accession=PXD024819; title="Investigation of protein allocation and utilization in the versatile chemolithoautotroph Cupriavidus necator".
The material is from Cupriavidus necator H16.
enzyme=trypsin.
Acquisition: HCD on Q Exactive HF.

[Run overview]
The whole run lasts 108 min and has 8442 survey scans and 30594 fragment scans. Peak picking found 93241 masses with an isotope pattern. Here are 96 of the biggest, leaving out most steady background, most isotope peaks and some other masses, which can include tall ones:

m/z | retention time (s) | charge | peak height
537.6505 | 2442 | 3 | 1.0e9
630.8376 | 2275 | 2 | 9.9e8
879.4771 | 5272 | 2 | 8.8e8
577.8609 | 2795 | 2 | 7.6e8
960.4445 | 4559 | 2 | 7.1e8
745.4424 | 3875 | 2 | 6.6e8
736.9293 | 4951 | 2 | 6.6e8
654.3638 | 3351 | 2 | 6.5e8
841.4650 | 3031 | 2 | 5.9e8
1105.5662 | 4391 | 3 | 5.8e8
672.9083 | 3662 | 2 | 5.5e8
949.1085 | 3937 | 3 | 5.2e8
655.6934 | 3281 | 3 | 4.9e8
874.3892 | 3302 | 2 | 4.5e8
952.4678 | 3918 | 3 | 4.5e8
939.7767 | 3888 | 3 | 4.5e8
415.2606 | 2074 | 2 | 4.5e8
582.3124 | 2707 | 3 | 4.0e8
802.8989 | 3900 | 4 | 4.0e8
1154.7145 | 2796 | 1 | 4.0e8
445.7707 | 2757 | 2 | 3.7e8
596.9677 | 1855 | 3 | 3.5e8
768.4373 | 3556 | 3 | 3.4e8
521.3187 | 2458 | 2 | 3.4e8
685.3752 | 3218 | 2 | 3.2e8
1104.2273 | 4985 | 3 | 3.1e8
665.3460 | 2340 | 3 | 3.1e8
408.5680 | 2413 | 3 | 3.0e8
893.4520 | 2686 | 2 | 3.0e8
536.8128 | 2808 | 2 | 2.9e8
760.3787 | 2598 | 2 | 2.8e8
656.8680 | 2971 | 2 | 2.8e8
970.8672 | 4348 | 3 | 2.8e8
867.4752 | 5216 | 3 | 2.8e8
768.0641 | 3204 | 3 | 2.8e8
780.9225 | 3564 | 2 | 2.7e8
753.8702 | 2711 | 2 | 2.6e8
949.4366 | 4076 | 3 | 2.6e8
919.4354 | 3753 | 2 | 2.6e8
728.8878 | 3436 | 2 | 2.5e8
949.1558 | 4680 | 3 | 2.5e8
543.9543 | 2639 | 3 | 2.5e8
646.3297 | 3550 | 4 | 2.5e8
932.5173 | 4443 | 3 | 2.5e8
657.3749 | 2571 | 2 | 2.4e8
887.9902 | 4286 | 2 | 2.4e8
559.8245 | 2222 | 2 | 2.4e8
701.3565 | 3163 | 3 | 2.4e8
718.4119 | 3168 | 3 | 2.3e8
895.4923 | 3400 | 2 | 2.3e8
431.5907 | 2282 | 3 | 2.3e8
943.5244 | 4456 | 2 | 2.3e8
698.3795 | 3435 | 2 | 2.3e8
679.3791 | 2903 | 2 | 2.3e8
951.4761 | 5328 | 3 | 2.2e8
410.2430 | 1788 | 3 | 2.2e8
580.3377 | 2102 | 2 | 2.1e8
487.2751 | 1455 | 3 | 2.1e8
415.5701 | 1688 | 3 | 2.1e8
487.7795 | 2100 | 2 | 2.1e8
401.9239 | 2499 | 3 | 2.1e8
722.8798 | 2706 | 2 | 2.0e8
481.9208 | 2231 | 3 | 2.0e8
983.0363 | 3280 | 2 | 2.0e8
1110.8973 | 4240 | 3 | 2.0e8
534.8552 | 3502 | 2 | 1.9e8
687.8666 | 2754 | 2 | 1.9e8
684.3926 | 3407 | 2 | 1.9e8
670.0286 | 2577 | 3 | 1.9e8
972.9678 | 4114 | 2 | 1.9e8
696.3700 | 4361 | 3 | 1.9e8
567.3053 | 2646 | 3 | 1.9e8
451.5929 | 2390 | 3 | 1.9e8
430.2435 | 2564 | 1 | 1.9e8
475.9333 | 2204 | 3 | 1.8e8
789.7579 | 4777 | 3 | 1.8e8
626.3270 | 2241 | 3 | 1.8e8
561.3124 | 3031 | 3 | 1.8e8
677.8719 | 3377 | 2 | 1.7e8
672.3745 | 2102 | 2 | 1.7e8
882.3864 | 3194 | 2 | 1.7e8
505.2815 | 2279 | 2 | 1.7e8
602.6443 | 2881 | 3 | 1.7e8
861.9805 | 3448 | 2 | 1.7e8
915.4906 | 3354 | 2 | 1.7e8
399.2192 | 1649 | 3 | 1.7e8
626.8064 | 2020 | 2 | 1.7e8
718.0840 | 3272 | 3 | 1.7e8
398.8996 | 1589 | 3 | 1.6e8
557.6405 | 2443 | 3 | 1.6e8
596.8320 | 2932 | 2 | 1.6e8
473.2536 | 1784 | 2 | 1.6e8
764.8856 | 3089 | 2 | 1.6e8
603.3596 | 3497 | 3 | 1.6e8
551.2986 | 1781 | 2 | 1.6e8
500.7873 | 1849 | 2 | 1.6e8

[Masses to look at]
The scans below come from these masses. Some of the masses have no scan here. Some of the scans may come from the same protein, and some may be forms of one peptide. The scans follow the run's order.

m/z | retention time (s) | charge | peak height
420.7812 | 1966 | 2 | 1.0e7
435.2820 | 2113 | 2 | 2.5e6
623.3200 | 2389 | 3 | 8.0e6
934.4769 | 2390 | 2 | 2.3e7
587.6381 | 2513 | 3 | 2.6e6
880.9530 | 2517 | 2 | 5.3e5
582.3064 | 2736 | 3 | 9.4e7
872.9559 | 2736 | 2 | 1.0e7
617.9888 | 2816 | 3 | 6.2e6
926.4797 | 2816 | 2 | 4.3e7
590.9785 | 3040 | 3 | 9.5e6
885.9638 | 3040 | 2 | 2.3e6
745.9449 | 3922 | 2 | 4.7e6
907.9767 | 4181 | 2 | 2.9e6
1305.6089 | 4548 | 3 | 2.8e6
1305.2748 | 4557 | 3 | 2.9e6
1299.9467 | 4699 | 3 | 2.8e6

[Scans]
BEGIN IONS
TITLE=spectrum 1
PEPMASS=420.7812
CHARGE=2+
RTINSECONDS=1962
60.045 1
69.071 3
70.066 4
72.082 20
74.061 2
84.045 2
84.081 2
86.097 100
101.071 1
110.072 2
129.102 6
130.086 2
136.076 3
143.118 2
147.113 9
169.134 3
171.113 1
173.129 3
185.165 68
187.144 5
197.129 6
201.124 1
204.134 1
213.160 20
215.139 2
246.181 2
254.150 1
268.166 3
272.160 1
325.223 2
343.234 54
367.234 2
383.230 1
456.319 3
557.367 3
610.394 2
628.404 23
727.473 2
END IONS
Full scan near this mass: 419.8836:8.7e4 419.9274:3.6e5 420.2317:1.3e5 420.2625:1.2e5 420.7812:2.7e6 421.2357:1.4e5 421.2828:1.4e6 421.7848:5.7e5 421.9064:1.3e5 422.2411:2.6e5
Interpreted peaks: 147.113: y1, 246.181: y2, 343.234: y3, 456.319: y4, 557.367: y5, 628.404: y6, 727.473: y7, 213.160: b2, 129.102: y1-H2O, 130.086: y1-NH3, 325.223: y3-H2O, 610.394: y6-H2O, 367.234: b4-H2O, 185.165: a2, 143.118: internal VA-CO, 169.134: internal PV-CO, 171.113: internal VA, 187.144: internal TI-CO, 197.129: internal PV, 215.139: internal TI, 254.150: internal VAT-H2O, 272.160: internal VAT, 383.230: internal ATIP, 70.066: imm P, 72.082: imm V, 74.061: imm T, 84.081: imm K-NH3, 86.097: imm L/I
Top candidate: IVATIPVK
Match probability: 99%
Other candidates: none in contention
From: Acetoacetyl-CoA reductase (phaB, P14697)

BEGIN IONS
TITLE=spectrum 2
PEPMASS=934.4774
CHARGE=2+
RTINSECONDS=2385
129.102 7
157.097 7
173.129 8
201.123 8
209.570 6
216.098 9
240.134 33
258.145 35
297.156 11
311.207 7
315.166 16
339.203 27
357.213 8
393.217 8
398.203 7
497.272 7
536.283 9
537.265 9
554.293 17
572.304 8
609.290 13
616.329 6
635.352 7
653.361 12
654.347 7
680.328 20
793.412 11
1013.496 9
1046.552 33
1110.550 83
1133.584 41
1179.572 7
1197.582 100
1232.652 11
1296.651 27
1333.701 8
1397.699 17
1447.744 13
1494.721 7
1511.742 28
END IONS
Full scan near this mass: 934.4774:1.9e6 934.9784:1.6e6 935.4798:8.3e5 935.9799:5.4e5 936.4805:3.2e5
Interpreted peaks: 393.217: y3, 609.290: y5, 680.328: y6, 793.412: y7, 1013.496: y9, 1110.550: y10, 1197.582: y11, 1296.651: y12, 1397.699: y13, 1511.742: y14, 157.097: b2, 258.145: b3, 357.213: b4, 572.304: b6, 616.329: y6-CH4SO, 1046.552: y10-CH4SO, 1133.584: y11-CH4SO, 1179.572: y11-H2O, 1232.652: y12-CH4SO, 1333.701: y13-CH4SO, 1447.744: y14-CH4SO, 1494.721: y14-NH3, 240.134: b3-H2O, 339.203: b4-H2O, 554.293: b6-H2O, 653.361: b7-H2O, 654.347: b7-NH3, 129.102: a2, 173.129: internal VT-CO, 201.123: internal VT, 216.098: internal NT, 297.156: internal TVN-H2O, 315.166: internal TVN
Top candidate: GVTVNTVSPGYIATDM[Oxidation]VK
Match probability: 99%
Other candidates: none in contention
From: Acetoacetyl-CoA reductase (phaB, P14697)

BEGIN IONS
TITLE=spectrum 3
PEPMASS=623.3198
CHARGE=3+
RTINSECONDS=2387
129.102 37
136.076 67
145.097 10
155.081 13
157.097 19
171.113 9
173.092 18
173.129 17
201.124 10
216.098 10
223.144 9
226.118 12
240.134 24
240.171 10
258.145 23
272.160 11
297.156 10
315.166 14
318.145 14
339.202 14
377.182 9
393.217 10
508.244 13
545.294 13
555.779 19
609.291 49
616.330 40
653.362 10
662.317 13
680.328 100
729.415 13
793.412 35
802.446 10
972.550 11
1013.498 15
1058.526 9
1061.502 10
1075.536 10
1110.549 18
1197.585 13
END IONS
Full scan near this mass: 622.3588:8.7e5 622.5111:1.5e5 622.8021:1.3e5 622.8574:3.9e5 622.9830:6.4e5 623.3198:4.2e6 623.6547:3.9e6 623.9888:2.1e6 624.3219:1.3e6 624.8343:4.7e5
The same neutral mass as scan 2, in a different charge state and at about the same time. Recurring here: scan 2's b3, y3, y5, y6, y7, y9, y10 and y11.
Interpreted peaks: 393.217: y3, 508.244: y4, 609.291: y5, 680.328: y6, 793.412: y7, 1013.498: y9, 1110.549: y10, 555.779: y10^2+, 1197.585: y11, 157.097: b2, 258.145: b3, 1075.536: b11, 545.294: y5-CH4SO, 616.330: y6-CH4SO, 662.317: y6-H2O, 729.415: y7-CH4SO, 240.134: b3-H2O, 339.202: b4-H2O, 653.362: b7-H2O, 129.102: a2, 145.097: internal AT-CO, 155.081: internal PG, 173.092: internal AT, 173.129: internal VT-CO, 201.124: internal VT, 216.098: internal NT, 297.156: internal TVN-H2O, 315.166: internal TVN, 318.145: internal PGY, 136.076: imm Y
Top candidate: GVTVNTVSPGYIATDM[Oxidation]VK
Match probability: 99%
Other candidates: none in contention
From: Acetoacetyl-CoA reductase (phaB, P14697)

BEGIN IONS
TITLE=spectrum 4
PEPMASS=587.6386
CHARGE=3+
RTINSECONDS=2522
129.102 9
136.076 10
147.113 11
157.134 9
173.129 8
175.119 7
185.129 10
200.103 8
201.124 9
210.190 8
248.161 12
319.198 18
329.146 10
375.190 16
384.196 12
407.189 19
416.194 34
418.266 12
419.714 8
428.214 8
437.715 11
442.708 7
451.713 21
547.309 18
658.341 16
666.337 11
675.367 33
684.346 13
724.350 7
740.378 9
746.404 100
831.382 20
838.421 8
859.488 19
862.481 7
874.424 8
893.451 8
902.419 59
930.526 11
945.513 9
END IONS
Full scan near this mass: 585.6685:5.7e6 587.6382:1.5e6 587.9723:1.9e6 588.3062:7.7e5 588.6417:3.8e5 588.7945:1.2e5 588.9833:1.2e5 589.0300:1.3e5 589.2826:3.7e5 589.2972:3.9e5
Interpreted peaks: 147.113: y1, 248.161: y2, 319.198: y3, 418.266: y4, 547.309: y5, 675.367: y6, 746.404: y7, 859.488: y8, 930.526: y9, 684.346: b7, 831.382: b8, 416.194: b8^2+, 902.419: b9, 451.713: b9^2+, 129.102: y1-H2O, 201.124: y4-NH3^2+, 658.341: y6-NH3, 666.337: b7-H2O, 407.189: b8-H2O^2+, 838.421: b9-CH4SO, 442.708: b9-H2O^2+, 874.424: a9, 157.134: internal AL-CO, 185.129: internal AL, 200.103: internal AQ, 329.146: internal AQE, 428.214: internal AQEV
Top candidate: AGLHGFTM[Oxidation]ALAQEVATK
Match probability: 99%
Other candidates: none in contention
From: Acetoacetyl-CoA reductase (phaB, P14697)

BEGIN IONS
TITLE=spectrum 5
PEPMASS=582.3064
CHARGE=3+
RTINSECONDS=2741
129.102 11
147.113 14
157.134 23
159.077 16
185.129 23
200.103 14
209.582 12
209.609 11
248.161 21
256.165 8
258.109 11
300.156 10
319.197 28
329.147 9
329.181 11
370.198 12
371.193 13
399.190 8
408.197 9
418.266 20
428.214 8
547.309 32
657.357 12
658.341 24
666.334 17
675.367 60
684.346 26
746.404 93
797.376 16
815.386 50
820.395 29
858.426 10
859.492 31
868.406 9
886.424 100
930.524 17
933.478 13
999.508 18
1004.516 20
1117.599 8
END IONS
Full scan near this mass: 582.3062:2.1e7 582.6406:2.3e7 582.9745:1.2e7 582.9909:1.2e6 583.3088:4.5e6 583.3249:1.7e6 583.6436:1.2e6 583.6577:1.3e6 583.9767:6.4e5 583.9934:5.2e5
Relative to scan 4, this peptide measures about 16.00 Da lighter. The peaks in common include that scan's y2, y3, y4, y5, y6, y7, y8 and y9. Shifted by that mass, divided by the ion's charge: that scan's b8 to 815.386, b8^2+ to 408.197, b9 to 886.424.
Interpreted peaks: 147.113: y1, 248.161: y2, 319.197: y3, 418.266: y4, 547.309: y5, 675.367: y6, 746.404: y7, 859.492: y8, 930.524: y9, 684.346: b7, 815.386: b8, 408.197: b8^2+, 886.424: b9, 999.508: b10, 129.102: y1-H2O, 657.357: y6-H2O, 658.341: y6-NH3, 329.181: y6-H2O^2+, 666.334: b7-H2O, 797.376: b8-H2O, 399.190: b8-H2O^2+, 868.406: b9-H2O, 858.426: a9, 157.134: internal AL-CO, 185.129: internal AL, 200.103: internal AQ, 256.165: internal ALA, 258.109: internal QE, 300.156: internal EVA, 329.147: internal AQE, 428.214: internal AQEV
Top candidate: AGLHGFTMALAQEVATK
Match probability: 99%
Other candidates: none in contention
From: Acetoacetyl-CoA reductase (phaB, P14697)
Probable co-eluting peptide: TGVDALAIAIGTSHGAYK (3+), giving 159.077: b2, 820.395: y8, 933.478: y9, 1004.516: y10, 1117.599: y11

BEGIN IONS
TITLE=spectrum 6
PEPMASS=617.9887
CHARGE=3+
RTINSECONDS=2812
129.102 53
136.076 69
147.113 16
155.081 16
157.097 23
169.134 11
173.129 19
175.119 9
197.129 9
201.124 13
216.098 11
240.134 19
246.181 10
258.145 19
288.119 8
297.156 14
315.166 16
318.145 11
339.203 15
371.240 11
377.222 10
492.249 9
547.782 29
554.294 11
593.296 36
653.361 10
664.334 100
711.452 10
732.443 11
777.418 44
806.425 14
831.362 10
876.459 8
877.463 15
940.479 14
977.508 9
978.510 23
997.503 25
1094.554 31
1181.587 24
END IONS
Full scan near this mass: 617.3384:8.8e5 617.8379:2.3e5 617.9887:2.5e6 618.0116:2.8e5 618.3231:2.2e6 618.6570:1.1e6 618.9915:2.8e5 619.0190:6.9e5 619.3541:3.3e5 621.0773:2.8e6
Compared with scan 3, this peptide measures about 15.99 Da lighter. The peaks in common include scan 3's b2 and b3. Shifted by that mass: that scan's y3 to 377.222, y4 to 492.249, y5 to 593.296, y6 to 664.334, y7 to 777.418.
Interpreted peaks: 147.113: y1, 246.181: y2, 377.222: y3, 492.249: y4, 593.296: y5, 664.334: y6, 777.418: y7, 940.479: y8, 997.503: y9, 1094.554: y10, 547.782: y10^2+, 1181.587: y11, 157.097: b2, 258.145: b3, 240.134: b3-H2O, 339.203: b4-H2O, 554.294: b6-H2O, 653.361: b7-H2O, 129.102: a2, 155.081: internal PG, 173.129: internal VT-CO, 201.124: internal VT, 216.098: internal NT, 288.119: internal ATD, 297.156: internal TVN-H2O, 315.166: internal TVN, 318.145: internal PGY, 136.076: imm Y
Top candidate: GVTVNTVSPGYIATDMVK
Match probability: 99%
Other candidates: none in contention
From: Acetoacetyl-CoA reductase (phaB, P14697)

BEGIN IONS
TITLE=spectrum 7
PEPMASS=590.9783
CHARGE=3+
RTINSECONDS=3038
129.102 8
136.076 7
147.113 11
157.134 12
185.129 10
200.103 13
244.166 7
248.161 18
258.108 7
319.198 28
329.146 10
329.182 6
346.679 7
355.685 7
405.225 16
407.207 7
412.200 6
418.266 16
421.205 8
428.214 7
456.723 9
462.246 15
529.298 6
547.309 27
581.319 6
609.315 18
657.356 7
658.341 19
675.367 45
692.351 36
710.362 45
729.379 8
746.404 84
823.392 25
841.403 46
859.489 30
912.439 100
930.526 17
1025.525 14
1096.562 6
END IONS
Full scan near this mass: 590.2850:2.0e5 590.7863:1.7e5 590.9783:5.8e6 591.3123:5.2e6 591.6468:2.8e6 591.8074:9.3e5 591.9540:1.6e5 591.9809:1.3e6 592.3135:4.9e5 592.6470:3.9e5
Against scan 5, this peptide measures about 26.02 Da heavier. Recurring here: that scan's y2, y3, y4, y5, y6, y7, y8 and y9. Shifted by that mass, divided by the ion's charge: scan 5's b7 to 710.362, b8 to 841.403, b8^2+ to 421.205, b9 to 912.439, b10 to 1025.525.
Interpreted peaks: 147.113: y1, 248.161: y2, 319.198: y3, 418.266: y4, 547.309: y5, 675.367: y6, 746.404: y7, 859.489: y8, 930.526: y9, 405.225: b4, 462.246: b5, 609.315: b6, 710.362: b7, 355.685: b7^2+, 841.403: b8, 421.205: b8^2+, 912.439: b9, 456.723: b9^2+, 1025.525: b10, 1096.562: b11, 129.102: y1-H2O, 529.298: y5-H2O, 657.356: y6-H2O, 658.341: y6-NH3, 329.182: y6-H2O^2+, 729.379: y7-NH3, 692.351: b7-H2O, 346.679: b7-H2O^2+, 823.392: b8-H2O, 412.200: b8-H2O^2+, 581.319: a6, 157.134: internal AL-CO, 185.129: internal AL, 200.103: internal AQ, 258.108: internal QE, 329.146: internal AQE, 428.214: internal AQEV
Top candidate: [Delta:H(2)C(2)]-AGLHGFTMALAQEVATK
Match probability: 80%
Other candidates: other (20%)
From: Acetoacetyl-CoA reductase (phaB, P14697), if the peptide is right

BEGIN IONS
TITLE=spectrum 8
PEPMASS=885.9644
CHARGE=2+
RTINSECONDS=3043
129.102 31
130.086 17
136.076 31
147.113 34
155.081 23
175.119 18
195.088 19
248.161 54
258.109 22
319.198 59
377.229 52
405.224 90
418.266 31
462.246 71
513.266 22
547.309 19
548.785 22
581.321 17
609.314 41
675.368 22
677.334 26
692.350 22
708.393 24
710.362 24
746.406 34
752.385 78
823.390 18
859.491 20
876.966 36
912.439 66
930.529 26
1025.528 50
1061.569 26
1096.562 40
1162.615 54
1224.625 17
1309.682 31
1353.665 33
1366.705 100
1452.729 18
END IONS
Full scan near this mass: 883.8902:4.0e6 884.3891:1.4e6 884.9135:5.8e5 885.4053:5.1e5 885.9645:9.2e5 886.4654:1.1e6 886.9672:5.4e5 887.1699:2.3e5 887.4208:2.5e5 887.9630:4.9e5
Relative to scan 5, this peptide measures about 26.02 Da heavier. Recurring here: scan 5's y2, y3, y4, y5, y6, y7, y8 and y9. Moved by the same mass: that scan's b7 to 710.362, b9 to 912.439, b10 to 1025.528.
Interpreted peaks: 147.113: y1, 248.161: y2, 319.198: y3, 418.266: y4, 547.309: y5, 675.368: y6, 746.406: y7, 859.491: y8, 930.529: y9, 1061.569: y10, 1162.615: y11, 1309.682: y12, 1366.705: y13, 752.385: y14^2+, 155.081: b2, 405.224: b4, 462.246: b5, 609.314: b6, 710.362: b7, 912.439: b9, 1025.528: b10, 513.266: b10^2+, 1096.562: b11, 548.785: b11^2+, 1224.625: b12, 1353.665: b13, 677.334: b13^2+, 1452.729: b14, 129.102: y1-H2O, 130.086: y1-NH3, 692.350: b7-H2O, 823.390: b8-H2O, 377.229: a4, 581.321: a6, 876.966: p-H2O^2+, 195.088: internal HG, 258.109: internal QE
Top candidate: [Delta:H(2)C(2)]-AGLHGFTMALAQEVATK
Match probability: 85%
Other candidates: other (15%)
From: Acetoacetyl-CoA reductase (phaB, P14697)

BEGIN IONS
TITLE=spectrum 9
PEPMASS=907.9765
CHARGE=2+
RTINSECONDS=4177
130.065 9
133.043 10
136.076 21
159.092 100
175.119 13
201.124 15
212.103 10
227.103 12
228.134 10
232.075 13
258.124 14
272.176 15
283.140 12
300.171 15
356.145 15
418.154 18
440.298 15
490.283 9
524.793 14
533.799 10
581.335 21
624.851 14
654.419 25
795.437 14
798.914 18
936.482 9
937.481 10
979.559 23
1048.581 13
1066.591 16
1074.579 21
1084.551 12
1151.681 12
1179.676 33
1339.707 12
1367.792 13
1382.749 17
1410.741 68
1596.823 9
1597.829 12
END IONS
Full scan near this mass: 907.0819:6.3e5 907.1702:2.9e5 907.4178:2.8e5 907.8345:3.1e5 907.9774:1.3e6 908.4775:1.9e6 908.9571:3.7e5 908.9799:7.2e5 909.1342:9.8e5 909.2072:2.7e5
Interpreted peaks: 440.298: b4, 795.437: b7, 979.559: b9, 490.283: b9^2+, 1066.591: b10, 533.799: b10^2+, 1179.676: b11, 1339.707: b12, 1410.741: b13, 1596.823: b14, 798.914: b14^2+, 201.124: y2-H2O, 1048.581: b10-H2O, 524.793: b10-H2O^2+, 581.335: b11-H2O^2+, 1151.681: a11, 1382.749: a13, 227.103: internal PE, 232.075: internal C[Carbamidomethyl]A, 258.124: internal AW, 272.176: internal WL-CO, 300.171: internal WL, 356.145: internal PEE, 418.154: internal C[Carbamidomethyl]AW, 133.043: imm C(cam), 159.092: imm W, 1597.829: b14 M+1
Top candidate: RLGLPEEIASIC[Carbamidomethyl]AWLS
Match probability: 99%
Other candidates: none in contention
From: Acetoacetyl-CoA reductase (phaB, P14697)

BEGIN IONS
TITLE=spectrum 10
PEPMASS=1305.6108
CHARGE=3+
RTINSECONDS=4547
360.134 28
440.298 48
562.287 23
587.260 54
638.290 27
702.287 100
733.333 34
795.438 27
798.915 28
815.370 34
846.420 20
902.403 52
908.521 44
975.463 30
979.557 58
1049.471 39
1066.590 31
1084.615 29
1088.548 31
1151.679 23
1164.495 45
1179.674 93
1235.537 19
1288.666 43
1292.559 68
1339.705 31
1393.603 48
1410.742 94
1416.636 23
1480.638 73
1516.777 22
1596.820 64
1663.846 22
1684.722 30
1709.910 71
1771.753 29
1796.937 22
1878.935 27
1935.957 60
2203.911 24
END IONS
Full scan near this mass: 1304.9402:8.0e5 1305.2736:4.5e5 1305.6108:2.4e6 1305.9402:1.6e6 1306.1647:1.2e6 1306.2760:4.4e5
Interpreted peaks: 360.134: y3, 587.260: y6, 702.287: y7, 815.370: y8, 902.403: y9, 1049.471: y10, 1164.495: y11, 1235.537: y12, 1292.559: y13, 1393.603: y14, 1480.638: y15, 1684.722: y17, 1771.753: y18, 2203.911: y22, 440.298: b4, 795.438: b7, 908.521: b8, 979.557: b9, 1066.590: b10, 1179.674: b11, 1339.705: b12, 1410.742: b13, 1596.820: b14, 798.915: b14^2+, 1709.910: b15, 1796.937: b16, 638.290: y7-CH4SO, 1416.636: y15-CH4SO, 1151.679: a11
Top candidate: RLGLPEEIASIC[Carbamidomethyl]AWLSSEESGFSTGADFSLN[Deamidated]GGLHM[Oxidation]G as its M+2 isotope
Match probability: 90%
Other candidates: none in contention
From: Acetoacetyl-CoA reductase (phaB, P14697)

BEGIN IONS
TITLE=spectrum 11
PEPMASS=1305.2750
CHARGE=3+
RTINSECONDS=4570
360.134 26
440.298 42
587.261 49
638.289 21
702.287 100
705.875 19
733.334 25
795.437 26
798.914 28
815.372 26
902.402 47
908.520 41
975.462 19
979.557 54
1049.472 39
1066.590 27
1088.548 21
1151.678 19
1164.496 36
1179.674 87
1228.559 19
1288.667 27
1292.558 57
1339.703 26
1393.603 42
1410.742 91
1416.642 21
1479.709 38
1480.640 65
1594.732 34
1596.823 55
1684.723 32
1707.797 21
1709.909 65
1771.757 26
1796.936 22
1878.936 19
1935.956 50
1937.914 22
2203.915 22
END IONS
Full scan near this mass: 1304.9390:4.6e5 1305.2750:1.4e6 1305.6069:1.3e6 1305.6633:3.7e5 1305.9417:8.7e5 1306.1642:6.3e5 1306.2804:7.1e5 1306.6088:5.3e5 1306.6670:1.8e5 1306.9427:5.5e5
Interpreted peaks: 360.134: y3, 587.261: y6, 702.287: y7, 815.372: y8, 902.402: y9, 1049.472: y10, 1164.496: y11, 1292.558: y13, 1393.603: y14, 1480.640: y15, 1684.723: y17, 1771.757: y18, 2203.915: y22, 440.298: b4, 795.437: b7, 908.520: b8, 979.557: b9, 1066.590: b10, 1179.674: b11, 1339.703: b12, 1410.742: b13, 705.875: b13^2+, 1596.823: b14, 798.914: b14^2+, 1709.909: b15, 1796.936: b16, 638.289: y7-CH4SO, 1228.559: y13-CH4SO, 1416.642: y15-CH4SO, 1151.678: a11
Top candidate: RLGLPEEIASIC[Carbamidomethyl]AWLSSEESGFSTGADFSLN[Deamidated]GGLHM[Oxidation]G as its M+1 isotope
Match probability: 90%
Other candidates: none in contention
From: Acetoacetyl-CoA reductase (phaB, P14697)

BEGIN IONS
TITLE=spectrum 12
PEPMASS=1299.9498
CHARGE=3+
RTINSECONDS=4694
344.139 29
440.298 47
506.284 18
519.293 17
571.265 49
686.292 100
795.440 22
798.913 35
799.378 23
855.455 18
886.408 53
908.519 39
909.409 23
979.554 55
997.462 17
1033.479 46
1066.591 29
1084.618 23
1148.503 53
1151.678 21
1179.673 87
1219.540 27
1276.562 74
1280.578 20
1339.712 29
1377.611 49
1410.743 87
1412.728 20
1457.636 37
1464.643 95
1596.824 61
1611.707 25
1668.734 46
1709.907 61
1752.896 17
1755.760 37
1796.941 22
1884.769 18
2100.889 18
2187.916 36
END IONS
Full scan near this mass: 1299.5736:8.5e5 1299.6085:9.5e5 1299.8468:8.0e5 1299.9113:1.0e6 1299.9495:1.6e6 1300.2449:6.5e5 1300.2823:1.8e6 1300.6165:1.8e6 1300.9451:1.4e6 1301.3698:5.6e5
Interpreted peaks: 344.139: y3, 571.265: y6, 686.292: y7, 799.378: y8, 886.408: y9, 1033.479: y10, 1148.503: y11, 1219.540: y12, 1276.562: y13, 1377.611: y14, 1464.643: y15, 1611.707: y16, 1668.734: y17, 1755.760: y18, 2100.889: y21, 2187.916: y22, 440.298: b4, 795.440: b7, 908.519: b8, 979.554: b9, 1066.591: b10, 1179.673: b11, 1339.712: b12, 1410.743: b13, 1596.824: b14, 798.913: b14^2+, 1709.907: b15, 855.455: b15^2+, 1796.941: b16, 1151.678: a11
Top candidate: RLGLPEEIASIC[Carbamidomethyl]AWLSSEESGFSTGADFSLN[Deamidated]GGLHMG as its M+1 isotope
Match probability: 90%
Other candidates: none in contention
From: Acetoacetyl-CoA reductase (phaB, P14697)

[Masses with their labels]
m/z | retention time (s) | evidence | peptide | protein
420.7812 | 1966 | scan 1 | IVATIPVK | phaB
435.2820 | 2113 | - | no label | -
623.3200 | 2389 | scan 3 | GVTVNTVSPGYIATDM[Oxidation]VK | phaB
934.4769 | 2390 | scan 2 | GVTVNTVSPGYIATDM[Oxidation]VK | phaB
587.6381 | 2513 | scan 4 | AGLHGFTM[Oxidation]ALAQEVATK | phaB
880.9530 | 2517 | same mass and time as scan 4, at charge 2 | AGLHGFTM[Oxidation]ALAQEVATK | phaB
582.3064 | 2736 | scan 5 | AGLHGFTMALAQEVATK | phaB
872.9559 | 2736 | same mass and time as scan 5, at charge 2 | AGLHGFTMALAQEVATK | phaB
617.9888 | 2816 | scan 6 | GVTVNTVSPGYIATDMVK | phaB
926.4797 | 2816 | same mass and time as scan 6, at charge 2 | GVTVNTVSPGYIATDMVK | phaB
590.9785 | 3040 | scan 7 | [Delta:H(2)C(2)]-AGLHGFTMALAQEVATK (uncertain) | phaB, if the peptide is right
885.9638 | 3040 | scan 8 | [Delta:H(2)C(2)]-AGLHGFTMALAQEVATK | phaB
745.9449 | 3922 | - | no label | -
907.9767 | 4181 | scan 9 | RLGLPEEIASIC[Carbamidomethyl]AWLS | phaB
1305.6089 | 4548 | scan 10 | RLGLPEEIASIC[Carbamidomethyl]AWLSSEESGFSTGADFSLN[Deamidated]GGLHM[Oxidation]G as its M+2 isotope | phaB
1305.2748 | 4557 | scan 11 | RLGLPEEIASIC[Carbamidomethyl]AWLSSEESGFSTGADFSLN[Deamidated]GGLHM[Oxidation]G as its M+1 isotope | phaB
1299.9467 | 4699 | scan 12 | RLGLPEEIASIC[Carbamidomethyl]AWLSSEESGFSTGADFSLN[Deamidated]GGLHMG as its M+1 isotope | phaB

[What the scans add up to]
- Scans 1, 2, 3, 4, 5, 6, 8, 9, 10, 11 and 12: 5 peptides of Acetoacetyl-CoA reductase (phaB, P14697). These scans cover residues 158-192 and 202-246 of its 246 residues. Scan 7 may belong here too.